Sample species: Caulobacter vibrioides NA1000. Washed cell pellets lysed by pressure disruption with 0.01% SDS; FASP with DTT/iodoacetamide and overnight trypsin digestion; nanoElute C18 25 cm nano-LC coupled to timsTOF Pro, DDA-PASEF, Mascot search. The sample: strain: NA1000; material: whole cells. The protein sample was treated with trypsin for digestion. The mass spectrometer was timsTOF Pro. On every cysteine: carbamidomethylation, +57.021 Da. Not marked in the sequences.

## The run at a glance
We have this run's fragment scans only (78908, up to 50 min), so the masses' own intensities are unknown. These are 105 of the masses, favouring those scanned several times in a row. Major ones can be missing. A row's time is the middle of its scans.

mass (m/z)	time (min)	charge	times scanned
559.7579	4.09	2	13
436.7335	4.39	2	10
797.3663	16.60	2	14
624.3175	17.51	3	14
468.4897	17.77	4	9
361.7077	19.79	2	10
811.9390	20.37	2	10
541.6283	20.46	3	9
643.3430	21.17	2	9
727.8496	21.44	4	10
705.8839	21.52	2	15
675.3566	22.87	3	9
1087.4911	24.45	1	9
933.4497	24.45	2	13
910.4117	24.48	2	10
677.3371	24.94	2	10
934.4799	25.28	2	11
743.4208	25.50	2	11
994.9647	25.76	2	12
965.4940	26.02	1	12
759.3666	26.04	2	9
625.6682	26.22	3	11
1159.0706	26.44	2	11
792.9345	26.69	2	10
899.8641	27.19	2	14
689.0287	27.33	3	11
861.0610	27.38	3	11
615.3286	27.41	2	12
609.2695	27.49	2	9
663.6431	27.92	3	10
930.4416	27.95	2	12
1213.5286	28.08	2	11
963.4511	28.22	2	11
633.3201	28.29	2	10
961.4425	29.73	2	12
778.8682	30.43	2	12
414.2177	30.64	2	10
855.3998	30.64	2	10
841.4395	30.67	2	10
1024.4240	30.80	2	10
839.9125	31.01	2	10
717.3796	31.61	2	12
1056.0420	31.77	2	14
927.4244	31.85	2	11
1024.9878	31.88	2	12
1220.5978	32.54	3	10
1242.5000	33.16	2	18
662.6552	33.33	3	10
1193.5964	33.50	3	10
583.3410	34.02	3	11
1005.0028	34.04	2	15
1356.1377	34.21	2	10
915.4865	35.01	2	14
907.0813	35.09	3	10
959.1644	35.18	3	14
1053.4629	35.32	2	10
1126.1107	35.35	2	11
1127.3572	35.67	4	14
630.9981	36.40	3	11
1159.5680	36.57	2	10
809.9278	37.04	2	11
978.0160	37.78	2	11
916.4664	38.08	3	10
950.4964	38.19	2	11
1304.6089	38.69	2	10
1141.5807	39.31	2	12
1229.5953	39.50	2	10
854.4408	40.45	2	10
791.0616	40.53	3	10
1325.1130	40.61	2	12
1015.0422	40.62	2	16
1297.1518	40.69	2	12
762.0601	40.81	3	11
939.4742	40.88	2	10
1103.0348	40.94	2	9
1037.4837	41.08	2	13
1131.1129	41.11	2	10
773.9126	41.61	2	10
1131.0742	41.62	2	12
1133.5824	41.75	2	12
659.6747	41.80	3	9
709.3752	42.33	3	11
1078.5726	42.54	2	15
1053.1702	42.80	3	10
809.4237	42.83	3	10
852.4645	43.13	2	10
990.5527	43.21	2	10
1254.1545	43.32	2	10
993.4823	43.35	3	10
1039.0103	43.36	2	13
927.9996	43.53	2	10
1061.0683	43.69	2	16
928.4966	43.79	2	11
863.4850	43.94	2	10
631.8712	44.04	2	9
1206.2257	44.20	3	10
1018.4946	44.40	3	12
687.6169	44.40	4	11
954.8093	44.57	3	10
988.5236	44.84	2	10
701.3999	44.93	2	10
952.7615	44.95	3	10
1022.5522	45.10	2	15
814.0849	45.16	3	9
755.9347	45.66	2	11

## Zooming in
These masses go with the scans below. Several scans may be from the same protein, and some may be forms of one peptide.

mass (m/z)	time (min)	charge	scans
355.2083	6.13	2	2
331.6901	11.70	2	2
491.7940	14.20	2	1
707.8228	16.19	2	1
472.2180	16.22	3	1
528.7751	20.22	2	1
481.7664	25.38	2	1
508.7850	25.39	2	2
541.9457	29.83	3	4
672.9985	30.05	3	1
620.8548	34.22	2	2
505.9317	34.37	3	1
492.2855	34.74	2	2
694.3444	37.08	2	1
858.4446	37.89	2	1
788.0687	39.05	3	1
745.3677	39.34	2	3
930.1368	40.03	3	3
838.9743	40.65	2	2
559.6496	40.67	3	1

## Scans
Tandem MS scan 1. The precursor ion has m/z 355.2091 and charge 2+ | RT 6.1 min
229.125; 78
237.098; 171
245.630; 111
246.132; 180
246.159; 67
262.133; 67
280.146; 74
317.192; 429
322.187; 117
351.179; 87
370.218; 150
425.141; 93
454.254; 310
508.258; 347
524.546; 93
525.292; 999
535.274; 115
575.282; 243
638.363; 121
What each peak is:
y2	246.159
y3	317.192
internal-LAH	322.187
internal-AHAA	351.179
y4	454.254
y5-NH3	508.258
y5	525.292
y6	638.363
Match: ALAHAAR, 99%
Source protein: Cobaltochelatase subunit CobT (CCNA_00708, A0A0H3C7M1)

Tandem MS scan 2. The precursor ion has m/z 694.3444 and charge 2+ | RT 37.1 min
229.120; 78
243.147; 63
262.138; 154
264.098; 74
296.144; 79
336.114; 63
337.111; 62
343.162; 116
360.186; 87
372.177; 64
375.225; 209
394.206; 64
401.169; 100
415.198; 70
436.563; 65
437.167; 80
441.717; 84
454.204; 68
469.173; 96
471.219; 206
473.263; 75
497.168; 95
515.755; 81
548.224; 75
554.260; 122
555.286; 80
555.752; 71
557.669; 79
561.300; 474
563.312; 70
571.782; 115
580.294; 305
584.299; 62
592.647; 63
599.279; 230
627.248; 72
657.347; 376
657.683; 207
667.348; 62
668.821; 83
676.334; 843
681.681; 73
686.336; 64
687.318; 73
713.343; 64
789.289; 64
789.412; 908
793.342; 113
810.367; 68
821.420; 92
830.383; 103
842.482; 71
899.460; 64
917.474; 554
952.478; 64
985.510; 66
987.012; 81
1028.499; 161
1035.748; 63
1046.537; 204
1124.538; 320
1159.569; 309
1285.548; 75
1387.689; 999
What each peak is:
b2	229.120
y2	262.138
b3	343.162
y3	375.225
internal-LDW	415.198
b4	471.219
y4	561.300
y9-NH3 2+	571.782
y9 2+	580.294
b5	599.279
y5	676.334
y6	789.412
b7-NH3	810.367
y7-H2O	899.460
y7	917.474
y8-NH3	1028.499
y9	1159.569
precursor	1387.689
Match: LDNQQLDWLDK, 99%
Source protein: Phosphate transport system permease protein PstA (pstA, A0A0H3C480)

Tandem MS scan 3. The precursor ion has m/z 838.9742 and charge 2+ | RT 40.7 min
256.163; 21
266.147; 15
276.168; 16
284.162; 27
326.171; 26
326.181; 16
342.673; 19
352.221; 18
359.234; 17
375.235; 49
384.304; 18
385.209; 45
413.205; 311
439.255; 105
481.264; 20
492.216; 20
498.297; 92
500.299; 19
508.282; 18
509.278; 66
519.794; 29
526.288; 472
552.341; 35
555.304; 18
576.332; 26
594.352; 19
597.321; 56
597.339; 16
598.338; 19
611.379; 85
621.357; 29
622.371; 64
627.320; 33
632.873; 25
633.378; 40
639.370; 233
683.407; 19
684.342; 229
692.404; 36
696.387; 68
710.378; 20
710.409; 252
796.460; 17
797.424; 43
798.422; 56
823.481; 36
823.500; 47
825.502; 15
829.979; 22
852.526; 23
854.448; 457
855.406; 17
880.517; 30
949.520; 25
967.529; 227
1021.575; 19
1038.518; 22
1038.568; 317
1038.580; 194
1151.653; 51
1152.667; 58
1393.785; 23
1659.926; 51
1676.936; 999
What each peak is:
a3	256.163
b3-H2O	266.147
y2	276.168
b3	284.162
internal-PVE	326.171
y3	375.235
a4	385.209
b4	413.205
internal-PVEL	439.255
b5-H2O	508.282
y10 2+	519.794
b5	526.288
internal-PVELI	552.341
y11 2+	576.332
b12 2+	594.352
a6	611.379
b6-H2O	621.357
y5	627.320
y12 2+	632.873
b6	639.370
y6	684.342
b7-H2O	692.404
b7	710.409
y7	797.424
b8	823.500
y8	854.448
b9	880.517
y9-H2O	949.520
y9	967.529
y10	1038.568
y11	1151.653
y13	1393.785
precursor	1676.936
Match: SPVELIAIGIGHDVTR, 99%
Source protein: Cobaltochelatase subunit CobT (CCNA_00708, A0A0H3C7M1)

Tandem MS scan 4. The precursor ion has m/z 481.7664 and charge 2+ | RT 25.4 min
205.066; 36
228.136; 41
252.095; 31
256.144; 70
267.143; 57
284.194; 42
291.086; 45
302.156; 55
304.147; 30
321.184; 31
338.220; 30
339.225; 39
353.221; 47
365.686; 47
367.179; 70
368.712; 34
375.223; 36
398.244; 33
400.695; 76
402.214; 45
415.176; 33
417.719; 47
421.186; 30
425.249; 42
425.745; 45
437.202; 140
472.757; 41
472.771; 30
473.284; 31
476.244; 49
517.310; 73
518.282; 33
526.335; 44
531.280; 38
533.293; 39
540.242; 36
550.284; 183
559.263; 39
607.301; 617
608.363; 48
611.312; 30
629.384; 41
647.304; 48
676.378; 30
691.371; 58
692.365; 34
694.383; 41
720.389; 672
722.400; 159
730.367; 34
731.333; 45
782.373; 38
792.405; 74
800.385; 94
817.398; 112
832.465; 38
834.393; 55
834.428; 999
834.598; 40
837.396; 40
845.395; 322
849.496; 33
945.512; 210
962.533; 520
What each peak is:
internal-NL	228.136
internal-LGL	284.194
internal-GLM	302.156
b3-H2O	338.220
y7 2+	417.719
y3	437.202
precursor-H2O 2+	472.757
b5	526.335
y4	550.284
y5	607.301
y6	720.389
y7-NH3	817.398
y7	834.428
precursor	962.533
Match: KNLGLMMR, 99%
Source protein: Cobaltochelatase subunit CobT (CCNA_00708, A0A0H3C7M1)

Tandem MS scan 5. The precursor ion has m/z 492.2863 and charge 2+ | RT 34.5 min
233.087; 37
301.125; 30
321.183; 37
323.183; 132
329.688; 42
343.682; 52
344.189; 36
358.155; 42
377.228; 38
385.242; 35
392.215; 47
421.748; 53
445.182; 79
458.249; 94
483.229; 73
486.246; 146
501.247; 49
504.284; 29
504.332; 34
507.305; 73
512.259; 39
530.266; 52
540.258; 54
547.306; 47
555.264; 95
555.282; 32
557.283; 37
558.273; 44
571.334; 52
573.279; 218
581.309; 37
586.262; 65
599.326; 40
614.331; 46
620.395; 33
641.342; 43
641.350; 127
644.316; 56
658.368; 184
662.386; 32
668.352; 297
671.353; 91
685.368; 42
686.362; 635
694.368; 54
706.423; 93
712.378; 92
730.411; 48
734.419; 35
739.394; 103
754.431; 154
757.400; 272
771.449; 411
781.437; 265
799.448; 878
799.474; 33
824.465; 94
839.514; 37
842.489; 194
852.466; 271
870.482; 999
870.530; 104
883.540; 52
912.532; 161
What each peak is:
y5 2+	343.682
y5-H2O	668.352
y5	686.362
y6-H2O	739.394
y6	757.400
y7-H2O	852.466
y7	870.482
Match: IIAR(cit)PEQR, 85%
Source protein: Cobaltochelatase subunit CobT (CCNA_00708, A0A0H3C7M1)

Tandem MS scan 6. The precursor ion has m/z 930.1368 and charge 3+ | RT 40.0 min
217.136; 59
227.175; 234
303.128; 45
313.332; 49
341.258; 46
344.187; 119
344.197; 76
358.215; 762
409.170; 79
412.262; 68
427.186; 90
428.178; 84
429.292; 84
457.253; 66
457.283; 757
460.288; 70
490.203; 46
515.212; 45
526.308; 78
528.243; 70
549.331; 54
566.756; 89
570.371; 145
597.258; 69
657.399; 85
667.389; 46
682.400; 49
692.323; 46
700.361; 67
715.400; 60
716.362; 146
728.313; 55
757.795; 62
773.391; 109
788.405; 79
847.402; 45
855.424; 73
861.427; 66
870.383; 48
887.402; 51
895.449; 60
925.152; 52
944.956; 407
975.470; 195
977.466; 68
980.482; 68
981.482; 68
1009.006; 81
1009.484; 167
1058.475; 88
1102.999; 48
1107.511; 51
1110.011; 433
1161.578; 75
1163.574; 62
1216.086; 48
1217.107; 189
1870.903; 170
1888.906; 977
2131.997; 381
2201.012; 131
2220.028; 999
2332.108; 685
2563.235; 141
What each peak is:
b2	227.175
b3	358.215
internal-PVDD	427.186
a4	429.292
b4	457.283
b5	570.371
b6	657.399
y7	861.427
y17 2+	944.956
y8	975.470
y18 2+	980.482
y21 2+	1110.011
y10	1161.578
y23 2+	1216.086
y17-H2O	1870.903
y17	1888.906
y20	2131.997
y21-H2O	2201.012
y22	2332.108
Match: ILMVISDGAPVDDSTLSVNSGHYLER, 90%
Source protein: Cobaltochelatase subunit CobT (CCNA_00708, A0A0H3C7M1)

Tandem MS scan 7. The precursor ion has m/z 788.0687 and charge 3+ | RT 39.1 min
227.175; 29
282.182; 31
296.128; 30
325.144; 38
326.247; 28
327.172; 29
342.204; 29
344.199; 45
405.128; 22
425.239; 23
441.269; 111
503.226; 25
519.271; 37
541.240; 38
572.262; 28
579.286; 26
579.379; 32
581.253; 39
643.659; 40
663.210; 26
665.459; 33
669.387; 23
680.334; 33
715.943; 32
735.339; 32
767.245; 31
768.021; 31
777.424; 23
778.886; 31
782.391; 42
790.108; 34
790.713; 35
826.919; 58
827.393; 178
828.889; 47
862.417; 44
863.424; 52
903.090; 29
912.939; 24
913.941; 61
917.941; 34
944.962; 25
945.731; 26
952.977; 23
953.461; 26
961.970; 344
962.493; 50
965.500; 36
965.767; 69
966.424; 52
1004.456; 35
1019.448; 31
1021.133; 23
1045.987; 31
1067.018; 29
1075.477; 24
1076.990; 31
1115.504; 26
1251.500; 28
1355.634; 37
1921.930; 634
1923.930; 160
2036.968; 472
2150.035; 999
What each peak is:
internal-II	227.175
internal-APL	282.182
b3	326.247
internal-IID	342.204
b4	441.269
y4	579.286
precursor-NH3 3+	782.391
y14 2+	862.417
y15 2+	912.939
y18-NH3 2+	1067.018
y10	1355.634
y16	1921.930
y17	2036.968
y18	2150.035
Match: VIIDPTAPLSFKQEEDQEFR, 90%
Source protein: Cobaltochelatase subunit CobT (CCNA_00708, A0A0H3C7M1)

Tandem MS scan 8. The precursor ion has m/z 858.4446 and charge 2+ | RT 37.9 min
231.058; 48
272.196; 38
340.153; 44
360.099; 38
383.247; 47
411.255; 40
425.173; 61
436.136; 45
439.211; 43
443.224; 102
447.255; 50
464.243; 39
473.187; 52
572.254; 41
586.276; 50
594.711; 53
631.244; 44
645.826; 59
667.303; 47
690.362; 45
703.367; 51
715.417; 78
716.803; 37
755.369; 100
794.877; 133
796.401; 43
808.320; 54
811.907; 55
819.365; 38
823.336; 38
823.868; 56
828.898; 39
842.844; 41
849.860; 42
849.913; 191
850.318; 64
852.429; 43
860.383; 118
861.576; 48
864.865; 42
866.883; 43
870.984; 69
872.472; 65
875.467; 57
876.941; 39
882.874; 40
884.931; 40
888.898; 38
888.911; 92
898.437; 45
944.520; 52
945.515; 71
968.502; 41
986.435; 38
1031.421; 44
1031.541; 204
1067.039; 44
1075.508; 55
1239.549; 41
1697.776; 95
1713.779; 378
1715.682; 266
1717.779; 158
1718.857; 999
What each peak is:
y9-NH3 2+	464.243
b5	572.254
y6	715.417
y9	944.520
y10	1031.541
Match: VIDDELSASAIDAQLR, 90%
Source protein: Polysaccharide deacetylase cpaM (cpaM, A0A0H3CCI5)

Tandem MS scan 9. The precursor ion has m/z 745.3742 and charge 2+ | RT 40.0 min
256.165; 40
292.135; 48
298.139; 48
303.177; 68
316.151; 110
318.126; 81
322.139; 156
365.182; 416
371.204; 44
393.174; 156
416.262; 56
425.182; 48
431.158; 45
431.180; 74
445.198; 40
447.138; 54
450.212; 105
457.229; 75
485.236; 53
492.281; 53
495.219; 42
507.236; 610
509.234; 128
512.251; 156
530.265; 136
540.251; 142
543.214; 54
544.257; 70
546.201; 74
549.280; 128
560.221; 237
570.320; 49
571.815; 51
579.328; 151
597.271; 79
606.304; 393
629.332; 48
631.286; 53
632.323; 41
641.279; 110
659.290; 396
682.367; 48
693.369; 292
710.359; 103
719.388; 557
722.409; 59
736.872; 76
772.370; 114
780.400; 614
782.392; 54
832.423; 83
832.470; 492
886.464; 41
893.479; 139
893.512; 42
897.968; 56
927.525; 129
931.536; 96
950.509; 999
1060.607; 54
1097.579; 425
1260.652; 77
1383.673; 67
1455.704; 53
What each peak is:
y3	303.177
internal-TGY	322.139
a4	365.182
b4	393.174
y4	416.262
internal-GYFG	425.182
a5	512.251
b5	540.251
y10 2+	549.280
y5	579.328
b6	597.271
y6	693.369
b7	710.359
precursor-NH3 2+	736.872
y7	780.400
y8	893.479
y9	950.509
y10	1097.579
y11	1260.652
Match: ATGYFGLSNYLGAR, 99%
Source protein: Polysaccharide deacetylase cpaM (cpaM, A0A0H3CCI5)
Further peaks fit a co-eluting peptide: SDIDEVILVGGMSR, charge 2, m/z 745.88; its peaks: b3 316.151, b4 431.180, y4 450.212, y5 507.236, b5 560.221, y6 606.304, b6 659.290, y7 719.388, b7 772.370, y8 832.470, y9 931.536

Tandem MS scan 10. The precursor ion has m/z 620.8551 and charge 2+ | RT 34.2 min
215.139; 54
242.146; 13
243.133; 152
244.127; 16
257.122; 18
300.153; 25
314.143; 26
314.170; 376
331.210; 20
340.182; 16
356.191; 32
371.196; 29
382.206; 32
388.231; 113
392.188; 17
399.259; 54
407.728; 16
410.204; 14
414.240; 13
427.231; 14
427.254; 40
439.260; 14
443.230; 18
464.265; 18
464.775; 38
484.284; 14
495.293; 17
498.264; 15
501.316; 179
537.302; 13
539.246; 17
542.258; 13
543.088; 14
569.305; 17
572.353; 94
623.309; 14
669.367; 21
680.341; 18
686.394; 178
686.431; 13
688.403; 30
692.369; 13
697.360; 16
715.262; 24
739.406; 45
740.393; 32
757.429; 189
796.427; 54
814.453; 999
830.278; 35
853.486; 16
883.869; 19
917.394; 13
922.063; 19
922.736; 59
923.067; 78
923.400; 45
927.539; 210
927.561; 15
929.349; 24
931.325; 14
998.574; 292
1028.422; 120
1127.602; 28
What each peak is:
a2	215.139
b2	243.133
internal-GANA	314.143
b3	314.170
y3	331.210
internal-IGAN	356.191
y4	388.231
a4	399.259
y9 2+	407.728
b4	427.254
y10 2+	464.265
b5	484.284
y5	501.316
b6-H2O	537.302
y6	572.353
b7	669.367
y7	686.394
b8	740.393
y8	757.429
y9	814.453
b9	853.486
y10	927.539
y11	998.574
y12	1127.602
Match: LEAIGANALGGVR, 99%
Source protein: Cobaltochelatase subunit CobT (CCNA_00708, A0A0H3C7M1)

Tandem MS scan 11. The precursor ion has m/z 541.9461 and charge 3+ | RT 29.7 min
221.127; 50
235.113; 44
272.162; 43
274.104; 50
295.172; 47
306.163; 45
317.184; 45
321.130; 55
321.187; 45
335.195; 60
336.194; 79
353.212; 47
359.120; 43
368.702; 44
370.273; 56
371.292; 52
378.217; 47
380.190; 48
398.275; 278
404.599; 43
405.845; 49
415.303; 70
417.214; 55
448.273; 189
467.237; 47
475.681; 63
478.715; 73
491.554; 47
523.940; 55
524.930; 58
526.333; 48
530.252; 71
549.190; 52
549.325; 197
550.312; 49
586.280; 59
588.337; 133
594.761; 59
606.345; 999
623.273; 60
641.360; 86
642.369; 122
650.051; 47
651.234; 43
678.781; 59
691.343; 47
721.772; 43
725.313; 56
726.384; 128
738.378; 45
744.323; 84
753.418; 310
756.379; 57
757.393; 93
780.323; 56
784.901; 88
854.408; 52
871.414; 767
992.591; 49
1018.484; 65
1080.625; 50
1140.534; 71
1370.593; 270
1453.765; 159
What each peak is:
internal-GTI	272.162
y3-H2O	317.184
b6 2+	321.187
y3	335.195
internal-QDD	359.120
y7-NH3 2+	368.702
b4	398.275
y4	448.273
b5	526.333
y5	549.325
y6-H2O	588.337
y6	606.345
b6	641.360
b7-H2O	738.378
y7	753.418
b7	756.379
b8	871.414
b9	1018.484
Match: KLGVQDDDFGTISTK, 99%
Source protein: Phosphate transport system permease protein PstA (pstA, A0A0H3C480)

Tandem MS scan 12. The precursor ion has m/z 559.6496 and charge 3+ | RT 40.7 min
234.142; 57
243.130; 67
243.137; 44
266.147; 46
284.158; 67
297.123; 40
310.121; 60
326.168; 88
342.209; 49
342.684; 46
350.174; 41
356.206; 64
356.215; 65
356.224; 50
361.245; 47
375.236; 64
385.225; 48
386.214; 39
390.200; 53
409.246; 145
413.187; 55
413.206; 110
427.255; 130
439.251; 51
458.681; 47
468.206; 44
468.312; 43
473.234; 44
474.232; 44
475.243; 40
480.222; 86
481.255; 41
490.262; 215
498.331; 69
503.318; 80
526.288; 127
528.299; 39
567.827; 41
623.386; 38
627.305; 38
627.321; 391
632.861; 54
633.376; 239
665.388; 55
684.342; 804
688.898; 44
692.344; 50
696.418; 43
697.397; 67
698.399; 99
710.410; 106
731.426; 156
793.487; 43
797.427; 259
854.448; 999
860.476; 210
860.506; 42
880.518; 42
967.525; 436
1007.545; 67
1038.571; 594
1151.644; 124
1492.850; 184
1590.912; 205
The same neutral mass as scan 3, in a different charge state and at about the same time. Shared peaks include scan 3's y3, y5, y6, y7, y8, y9, y10 and y11.
What each peak is:
b3-H2O	266.147
b3	284.158
internal-PVE	326.168
internal-ELI	356.215
y3	375.236
b4	413.206
internal-ELIA	427.255
y4-NH3	473.234
y4	490.262
b5	526.288
y5	627.321
y6	684.342
y13 2+	697.397
b7	710.410
y7	797.427
y8	854.448
b9	880.518
y9	967.525
y10	1038.571
y11	1151.644
y14	1492.850
Match: SPVELIAIGIGHDVTR, 99%
Source protein: Cobaltochelatase subunit CobT (CCNA_00708, A0A0H3C7M1)

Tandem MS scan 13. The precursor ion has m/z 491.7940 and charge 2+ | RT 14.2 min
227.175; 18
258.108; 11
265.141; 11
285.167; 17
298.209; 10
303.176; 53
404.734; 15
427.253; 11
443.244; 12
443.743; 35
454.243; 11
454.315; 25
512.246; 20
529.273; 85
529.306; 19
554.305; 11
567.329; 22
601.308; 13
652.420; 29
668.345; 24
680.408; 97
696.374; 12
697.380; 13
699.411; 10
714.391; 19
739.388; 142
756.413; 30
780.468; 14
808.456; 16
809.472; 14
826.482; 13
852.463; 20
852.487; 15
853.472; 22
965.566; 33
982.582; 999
What each peak is:
b2	227.175
y4 2+	265.141
y2-H2O	285.167
b3	298.209
y2	303.176
b7 2+	404.734
internal-ARPE	454.243
b4	454.315
y4-NH3	512.246
y4	529.273
y5-NH3	668.345
b6	680.408
y6-NH3	739.388
y6	756.413
a7	780.468
b7	808.456
y7-NH3	852.463
y7-NH3 13C	853.472
precursor	982.582
Match: IIARPEQR, 99%
Source protein: Cobaltochelatase subunit CobT (CCNA_00708, A0A0H3C7M1)

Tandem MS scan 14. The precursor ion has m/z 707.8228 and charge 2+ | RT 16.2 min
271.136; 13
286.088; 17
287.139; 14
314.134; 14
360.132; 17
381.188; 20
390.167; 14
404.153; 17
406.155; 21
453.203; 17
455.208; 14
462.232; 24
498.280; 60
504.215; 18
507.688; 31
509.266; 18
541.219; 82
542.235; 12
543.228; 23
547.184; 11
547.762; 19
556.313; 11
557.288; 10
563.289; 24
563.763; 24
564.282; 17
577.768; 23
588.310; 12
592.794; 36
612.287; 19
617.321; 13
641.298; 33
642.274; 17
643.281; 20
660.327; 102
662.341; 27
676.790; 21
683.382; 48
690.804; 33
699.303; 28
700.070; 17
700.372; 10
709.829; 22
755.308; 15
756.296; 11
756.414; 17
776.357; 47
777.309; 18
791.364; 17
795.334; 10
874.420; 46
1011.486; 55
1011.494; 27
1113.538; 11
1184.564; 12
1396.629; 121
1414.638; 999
What each peak is:
y2-NH3	287.139
b4	404.153
y4	462.232
b5	541.219
y10-H2O 2+	547.762
y5	563.289
y6	660.327
precursor-NH3 2+	699.303
b7	755.308
y8	874.420
y9	1011.486
precursor	1414.638
Match: CAATHVDPTSAER, 90%
Source protein: Molybdenum cofactor sulfurase related protein (CCNA_00915, A0A0H3C6N0)

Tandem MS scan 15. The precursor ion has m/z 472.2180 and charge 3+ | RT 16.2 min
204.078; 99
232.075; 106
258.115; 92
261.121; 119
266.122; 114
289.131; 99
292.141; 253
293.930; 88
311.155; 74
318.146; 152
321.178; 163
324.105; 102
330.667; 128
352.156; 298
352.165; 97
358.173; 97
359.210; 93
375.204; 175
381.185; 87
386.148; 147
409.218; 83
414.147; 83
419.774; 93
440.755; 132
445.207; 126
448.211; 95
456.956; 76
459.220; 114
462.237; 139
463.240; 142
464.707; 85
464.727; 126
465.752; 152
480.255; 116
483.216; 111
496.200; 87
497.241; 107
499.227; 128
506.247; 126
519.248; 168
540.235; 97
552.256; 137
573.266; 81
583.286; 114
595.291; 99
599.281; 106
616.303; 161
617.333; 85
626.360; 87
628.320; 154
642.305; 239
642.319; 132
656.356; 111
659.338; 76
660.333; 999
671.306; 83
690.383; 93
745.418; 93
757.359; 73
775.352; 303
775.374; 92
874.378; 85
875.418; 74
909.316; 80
What each peak is:
a2	204.078
b2	232.075
y6 2+	330.667
internal-HVD	352.165
y3-NH3	358.173
y3	375.204
b4-H2O	386.148
internal-ATHV	409.218
y4-NH3	445.207
y4	462.237
y9-H2O 2+	497.241
y9 2+	506.247
y11-H2O 2+	583.286
y6-H2O	642.319
y6	660.333
y7-H2O	757.359
y7	775.352
Match: CAATHVDPTSAER, 99%
Source protein: Molybdenum cofactor sulfurase related protein (CCNA_00915, A0A0H3C6N0)

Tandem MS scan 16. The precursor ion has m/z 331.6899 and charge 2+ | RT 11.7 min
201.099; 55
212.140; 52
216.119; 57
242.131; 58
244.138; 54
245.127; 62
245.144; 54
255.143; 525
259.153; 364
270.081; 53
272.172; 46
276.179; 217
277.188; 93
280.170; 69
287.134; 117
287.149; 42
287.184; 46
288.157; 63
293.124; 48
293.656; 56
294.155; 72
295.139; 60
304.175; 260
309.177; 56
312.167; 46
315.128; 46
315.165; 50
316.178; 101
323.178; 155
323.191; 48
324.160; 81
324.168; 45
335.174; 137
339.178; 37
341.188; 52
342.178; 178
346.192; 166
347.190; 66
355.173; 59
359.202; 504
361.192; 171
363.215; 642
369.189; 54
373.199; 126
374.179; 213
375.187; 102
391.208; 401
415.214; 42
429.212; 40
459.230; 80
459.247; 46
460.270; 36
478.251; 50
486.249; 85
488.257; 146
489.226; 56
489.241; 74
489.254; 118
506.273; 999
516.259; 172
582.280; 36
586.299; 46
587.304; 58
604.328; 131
What each peak is: nothing assigned
Match: no confident match

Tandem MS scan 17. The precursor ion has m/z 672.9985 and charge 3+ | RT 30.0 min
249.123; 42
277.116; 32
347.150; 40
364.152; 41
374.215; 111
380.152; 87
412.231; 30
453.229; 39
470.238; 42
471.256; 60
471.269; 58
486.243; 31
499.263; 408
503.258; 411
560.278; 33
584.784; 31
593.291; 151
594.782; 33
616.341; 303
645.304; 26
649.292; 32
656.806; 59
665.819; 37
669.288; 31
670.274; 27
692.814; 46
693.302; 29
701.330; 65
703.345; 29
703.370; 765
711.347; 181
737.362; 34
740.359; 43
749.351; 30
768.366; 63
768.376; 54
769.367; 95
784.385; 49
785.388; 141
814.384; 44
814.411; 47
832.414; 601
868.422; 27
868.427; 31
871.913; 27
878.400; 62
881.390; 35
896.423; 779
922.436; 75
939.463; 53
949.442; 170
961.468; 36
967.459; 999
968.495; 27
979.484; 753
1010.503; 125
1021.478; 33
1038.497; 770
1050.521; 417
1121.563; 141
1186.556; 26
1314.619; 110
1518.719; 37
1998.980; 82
What each peak is:
internal-FE-CO	249.123
internal-FE	277.116
internal-FES	364.152
y3	374.215
b4	412.231
a5	471.269
b5	499.263
y4	503.258
b12 2+	593.291
y5	616.341
y12-NH3 2+	645.304
b13-NH3 2+	649.292
b14-NH3 2+	692.814
b14 2+	701.330
y6	703.370
b7	711.347
b15-NH3 2+	749.351
b8	768.366
y7-H2O	814.411
y7	832.414
a9	868.427
b9	896.423
a10	939.463
b10-H2O	949.442
y8-H2O	961.468
b10	967.459
y8	979.484
a11	1010.503
b11-NH3	1021.478
b11	1038.497
y9	1050.521
y10	1121.563
b13	1314.619
y14	1518.719
Match: ARPSSPDGQAAFESIEQAR, 99%
Source protein: Cobaltochelatase subunit CobT (CCNA_00708, A0A0H3C7M1)

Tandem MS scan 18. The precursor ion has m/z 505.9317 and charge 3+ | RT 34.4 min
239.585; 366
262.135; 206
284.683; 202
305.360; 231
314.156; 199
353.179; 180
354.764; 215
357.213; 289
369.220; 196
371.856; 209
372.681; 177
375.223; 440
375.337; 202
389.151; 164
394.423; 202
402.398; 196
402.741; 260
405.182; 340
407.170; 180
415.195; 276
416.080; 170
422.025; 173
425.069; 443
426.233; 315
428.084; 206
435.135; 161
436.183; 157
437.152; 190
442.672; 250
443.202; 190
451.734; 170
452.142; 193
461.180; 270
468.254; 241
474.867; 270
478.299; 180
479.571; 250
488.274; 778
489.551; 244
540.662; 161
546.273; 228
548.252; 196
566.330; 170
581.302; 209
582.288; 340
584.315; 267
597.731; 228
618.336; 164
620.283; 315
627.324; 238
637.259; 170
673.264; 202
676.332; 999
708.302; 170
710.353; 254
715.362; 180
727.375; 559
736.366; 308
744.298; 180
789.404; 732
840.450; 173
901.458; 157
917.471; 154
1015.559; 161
Against scan 2, the neutral mass is about 128.10 Da heavier. Recurring here: scan 2's y2, y3, y5, y6 and y7. Shifted by that mass: scan 2's b2 to 357.213 (b3 here), b5 to 727.375 (b6 here).
What each peak is:
y2	262.135
b3	357.213
y3	375.223
internal-LDW	415.195
b5-H2O	581.302
b5-NH3	582.288
y5	676.332
b6-NH3	710.353
b6	727.375
y6	789.404
b7	840.450
y7	917.471
Match: KLDNQQLDWLDK, 99%
Source protein: Phosphate transport system permease protein PstA (pstA, A0A0H3C480)

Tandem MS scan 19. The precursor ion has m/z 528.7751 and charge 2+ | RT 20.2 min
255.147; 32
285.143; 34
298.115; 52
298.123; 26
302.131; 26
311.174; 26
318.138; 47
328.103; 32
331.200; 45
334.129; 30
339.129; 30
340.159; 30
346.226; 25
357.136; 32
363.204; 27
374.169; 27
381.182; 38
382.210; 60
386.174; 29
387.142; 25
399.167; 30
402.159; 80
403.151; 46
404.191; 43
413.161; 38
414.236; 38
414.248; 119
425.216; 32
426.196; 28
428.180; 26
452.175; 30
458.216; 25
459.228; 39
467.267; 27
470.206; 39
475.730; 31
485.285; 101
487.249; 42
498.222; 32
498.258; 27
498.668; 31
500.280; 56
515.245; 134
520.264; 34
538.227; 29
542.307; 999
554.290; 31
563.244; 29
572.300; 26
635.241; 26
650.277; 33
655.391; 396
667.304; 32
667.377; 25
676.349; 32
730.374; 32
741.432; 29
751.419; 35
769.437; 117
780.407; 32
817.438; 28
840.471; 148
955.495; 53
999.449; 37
What each peak is:
y2-NH3	255.147
internal-AAAP	311.174
y4	414.248
y5	485.285
b5-NH3	498.222
b5	515.245
precursor-NH3 2+	520.264
y6	542.307
y7	655.391
y8	769.437
y9	840.471
y10	955.495
Match: TDANLGAAAPR, 99%
Source protein: Phosphate transport system permease protein PstA (pstA, A0A0H3C480)

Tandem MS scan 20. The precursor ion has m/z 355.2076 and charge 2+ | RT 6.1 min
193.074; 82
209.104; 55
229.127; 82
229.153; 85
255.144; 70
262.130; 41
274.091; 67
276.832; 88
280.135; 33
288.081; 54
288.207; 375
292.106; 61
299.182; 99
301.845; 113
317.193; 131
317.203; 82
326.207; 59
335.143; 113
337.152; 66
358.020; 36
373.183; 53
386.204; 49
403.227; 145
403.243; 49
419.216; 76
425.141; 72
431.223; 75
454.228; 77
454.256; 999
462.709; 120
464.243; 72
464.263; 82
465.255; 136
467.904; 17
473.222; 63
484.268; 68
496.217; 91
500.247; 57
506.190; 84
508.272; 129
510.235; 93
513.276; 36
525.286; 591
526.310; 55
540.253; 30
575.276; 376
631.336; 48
Same precursor as scan 1 and at about the same time. Recurring here: that scan's y3, y4 and y5.
What each peak is:
y2-NH3	229.127
y3-H2O	299.182
y3	317.193
y4	454.256
b5	464.263
y5-NH3	508.272
y5	525.286
Match: ALAHAAR, 95%
Source protein: Cobaltochelatase subunit CobT (CCNA_00708, A0A0H3C7M1)

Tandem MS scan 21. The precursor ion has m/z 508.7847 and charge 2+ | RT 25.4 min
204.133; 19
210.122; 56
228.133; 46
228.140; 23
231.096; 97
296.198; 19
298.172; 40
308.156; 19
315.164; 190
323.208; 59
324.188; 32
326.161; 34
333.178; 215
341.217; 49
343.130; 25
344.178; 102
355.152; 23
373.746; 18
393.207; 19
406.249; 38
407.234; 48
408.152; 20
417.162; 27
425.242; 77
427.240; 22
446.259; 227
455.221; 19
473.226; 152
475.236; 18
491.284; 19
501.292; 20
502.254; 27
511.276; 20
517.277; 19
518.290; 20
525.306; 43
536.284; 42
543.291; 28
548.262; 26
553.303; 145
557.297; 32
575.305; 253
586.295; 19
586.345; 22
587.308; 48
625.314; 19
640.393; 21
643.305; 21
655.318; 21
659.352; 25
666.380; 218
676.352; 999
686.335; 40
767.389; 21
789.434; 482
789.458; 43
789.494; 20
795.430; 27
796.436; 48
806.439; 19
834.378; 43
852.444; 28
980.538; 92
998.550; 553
What each peak is:
y2	204.133
b2-H2O	210.122
b2	228.133
internal-TE	231.096
y3-H2O	315.164
b3-H2O	323.208
b3-NH3	324.188
y3	333.178
b3	341.217
internal-ITE	344.178
b4-NH3	425.242
y4	446.259
internal-TEIE	473.226
b5-H2O	553.303
y5-H2O	557.297
y5	575.305
b6-H2O	666.380
y6	676.352
y7	789.434
b7-H2O	795.430
b8-H2O	852.444
Match: QVITEIEGK, 99%
Source protein: Cobaltochelatase subunit CobT (CCNA_00708, A0A0H3C7M1)

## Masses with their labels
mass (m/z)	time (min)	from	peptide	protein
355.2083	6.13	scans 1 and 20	ALAHAAR	Cobaltochelatase subunit CobT (A0A0H3C7M1)
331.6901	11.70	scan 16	unknown	-
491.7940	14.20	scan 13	IIARPEQR	Cobaltochelatase subunit CobT (A0A0H3C7M1)
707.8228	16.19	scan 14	CAATHVDPTSAER	Molybdenum cofactor sulfurase related protein (A0A0H3C6N0)
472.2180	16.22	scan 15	CAATHVDPTSAER	Molybdenum cofactor sulfurase related protein (A0A0H3C6N0)
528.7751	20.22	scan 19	TDANLGAAAPR	pstA
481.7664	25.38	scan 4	KNLGLMMR	Cobaltochelatase subunit CobT (A0A0H3C7M1)
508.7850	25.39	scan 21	QVITEIEGK	Cobaltochelatase subunit CobT (A0A0H3C7M1)
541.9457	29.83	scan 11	KLGVQDDDFGTISTK	pstA
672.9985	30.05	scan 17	ARPSSPDGQAAFESIEQAR	Cobaltochelatase subunit CobT (A0A0H3C7M1)
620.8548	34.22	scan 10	LEAIGANALGGVR	Cobaltochelatase subunit CobT (A0A0H3C7M1)
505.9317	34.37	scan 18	KLDNQQLDWLDK	pstA
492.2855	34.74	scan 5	IIAR(cit)PEQR	Cobaltochelatase subunit CobT (A0A0H3C7M1)
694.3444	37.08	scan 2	LDNQQLDWLDK	pstA
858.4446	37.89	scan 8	VIDDELSASAIDAQLR	cpaM
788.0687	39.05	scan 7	VIIDPTAPLSFKQEEDQEFR	Cobaltochelatase subunit CobT (A0A0H3C7M1)
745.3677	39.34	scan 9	ATGYFGLSNYLGAR	cpaM
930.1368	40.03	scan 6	ILMVISDGAPVDDSTLSVNSGHYLER	Cobaltochelatase subunit CobT (A0A0H3C7M1)
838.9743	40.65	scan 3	SPVELIAIGIGHDVTR	Cobaltochelatase subunit CobT (A0A0H3C7M1)
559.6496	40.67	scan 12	SPVELIAIGIGHDVTR	Cobaltochelatase subunit CobT (A0A0H3C7M1)

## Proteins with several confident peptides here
- Scans 1, 3, 4, 5, 6, 7, 10, 12, 13, 17, 20 and 21: 9 peptides of Cobaltochelatase subunit CobT (CCNA_00708, A0A0H3C7M1). These scans cover residues 15-21, 84-115, 384-403, 494-501, 521-528, 530-555 and 559-583 of its 642 residues.
- Scans 2, 11, 18 and 19: 4 peptides of Phosphate transport system permease protein PstA (pstA, A0A0H3C480). These scans cover residues 2-12, 99-113 and 169-180 of its 431 residues.
- Scans 8 and 9: 2 peptides of Polysaccharide deacetylase cpaM (cpaM, A0A0H3CCI5). These scans cover residues 274-287 and 330-345 of its 394 residues.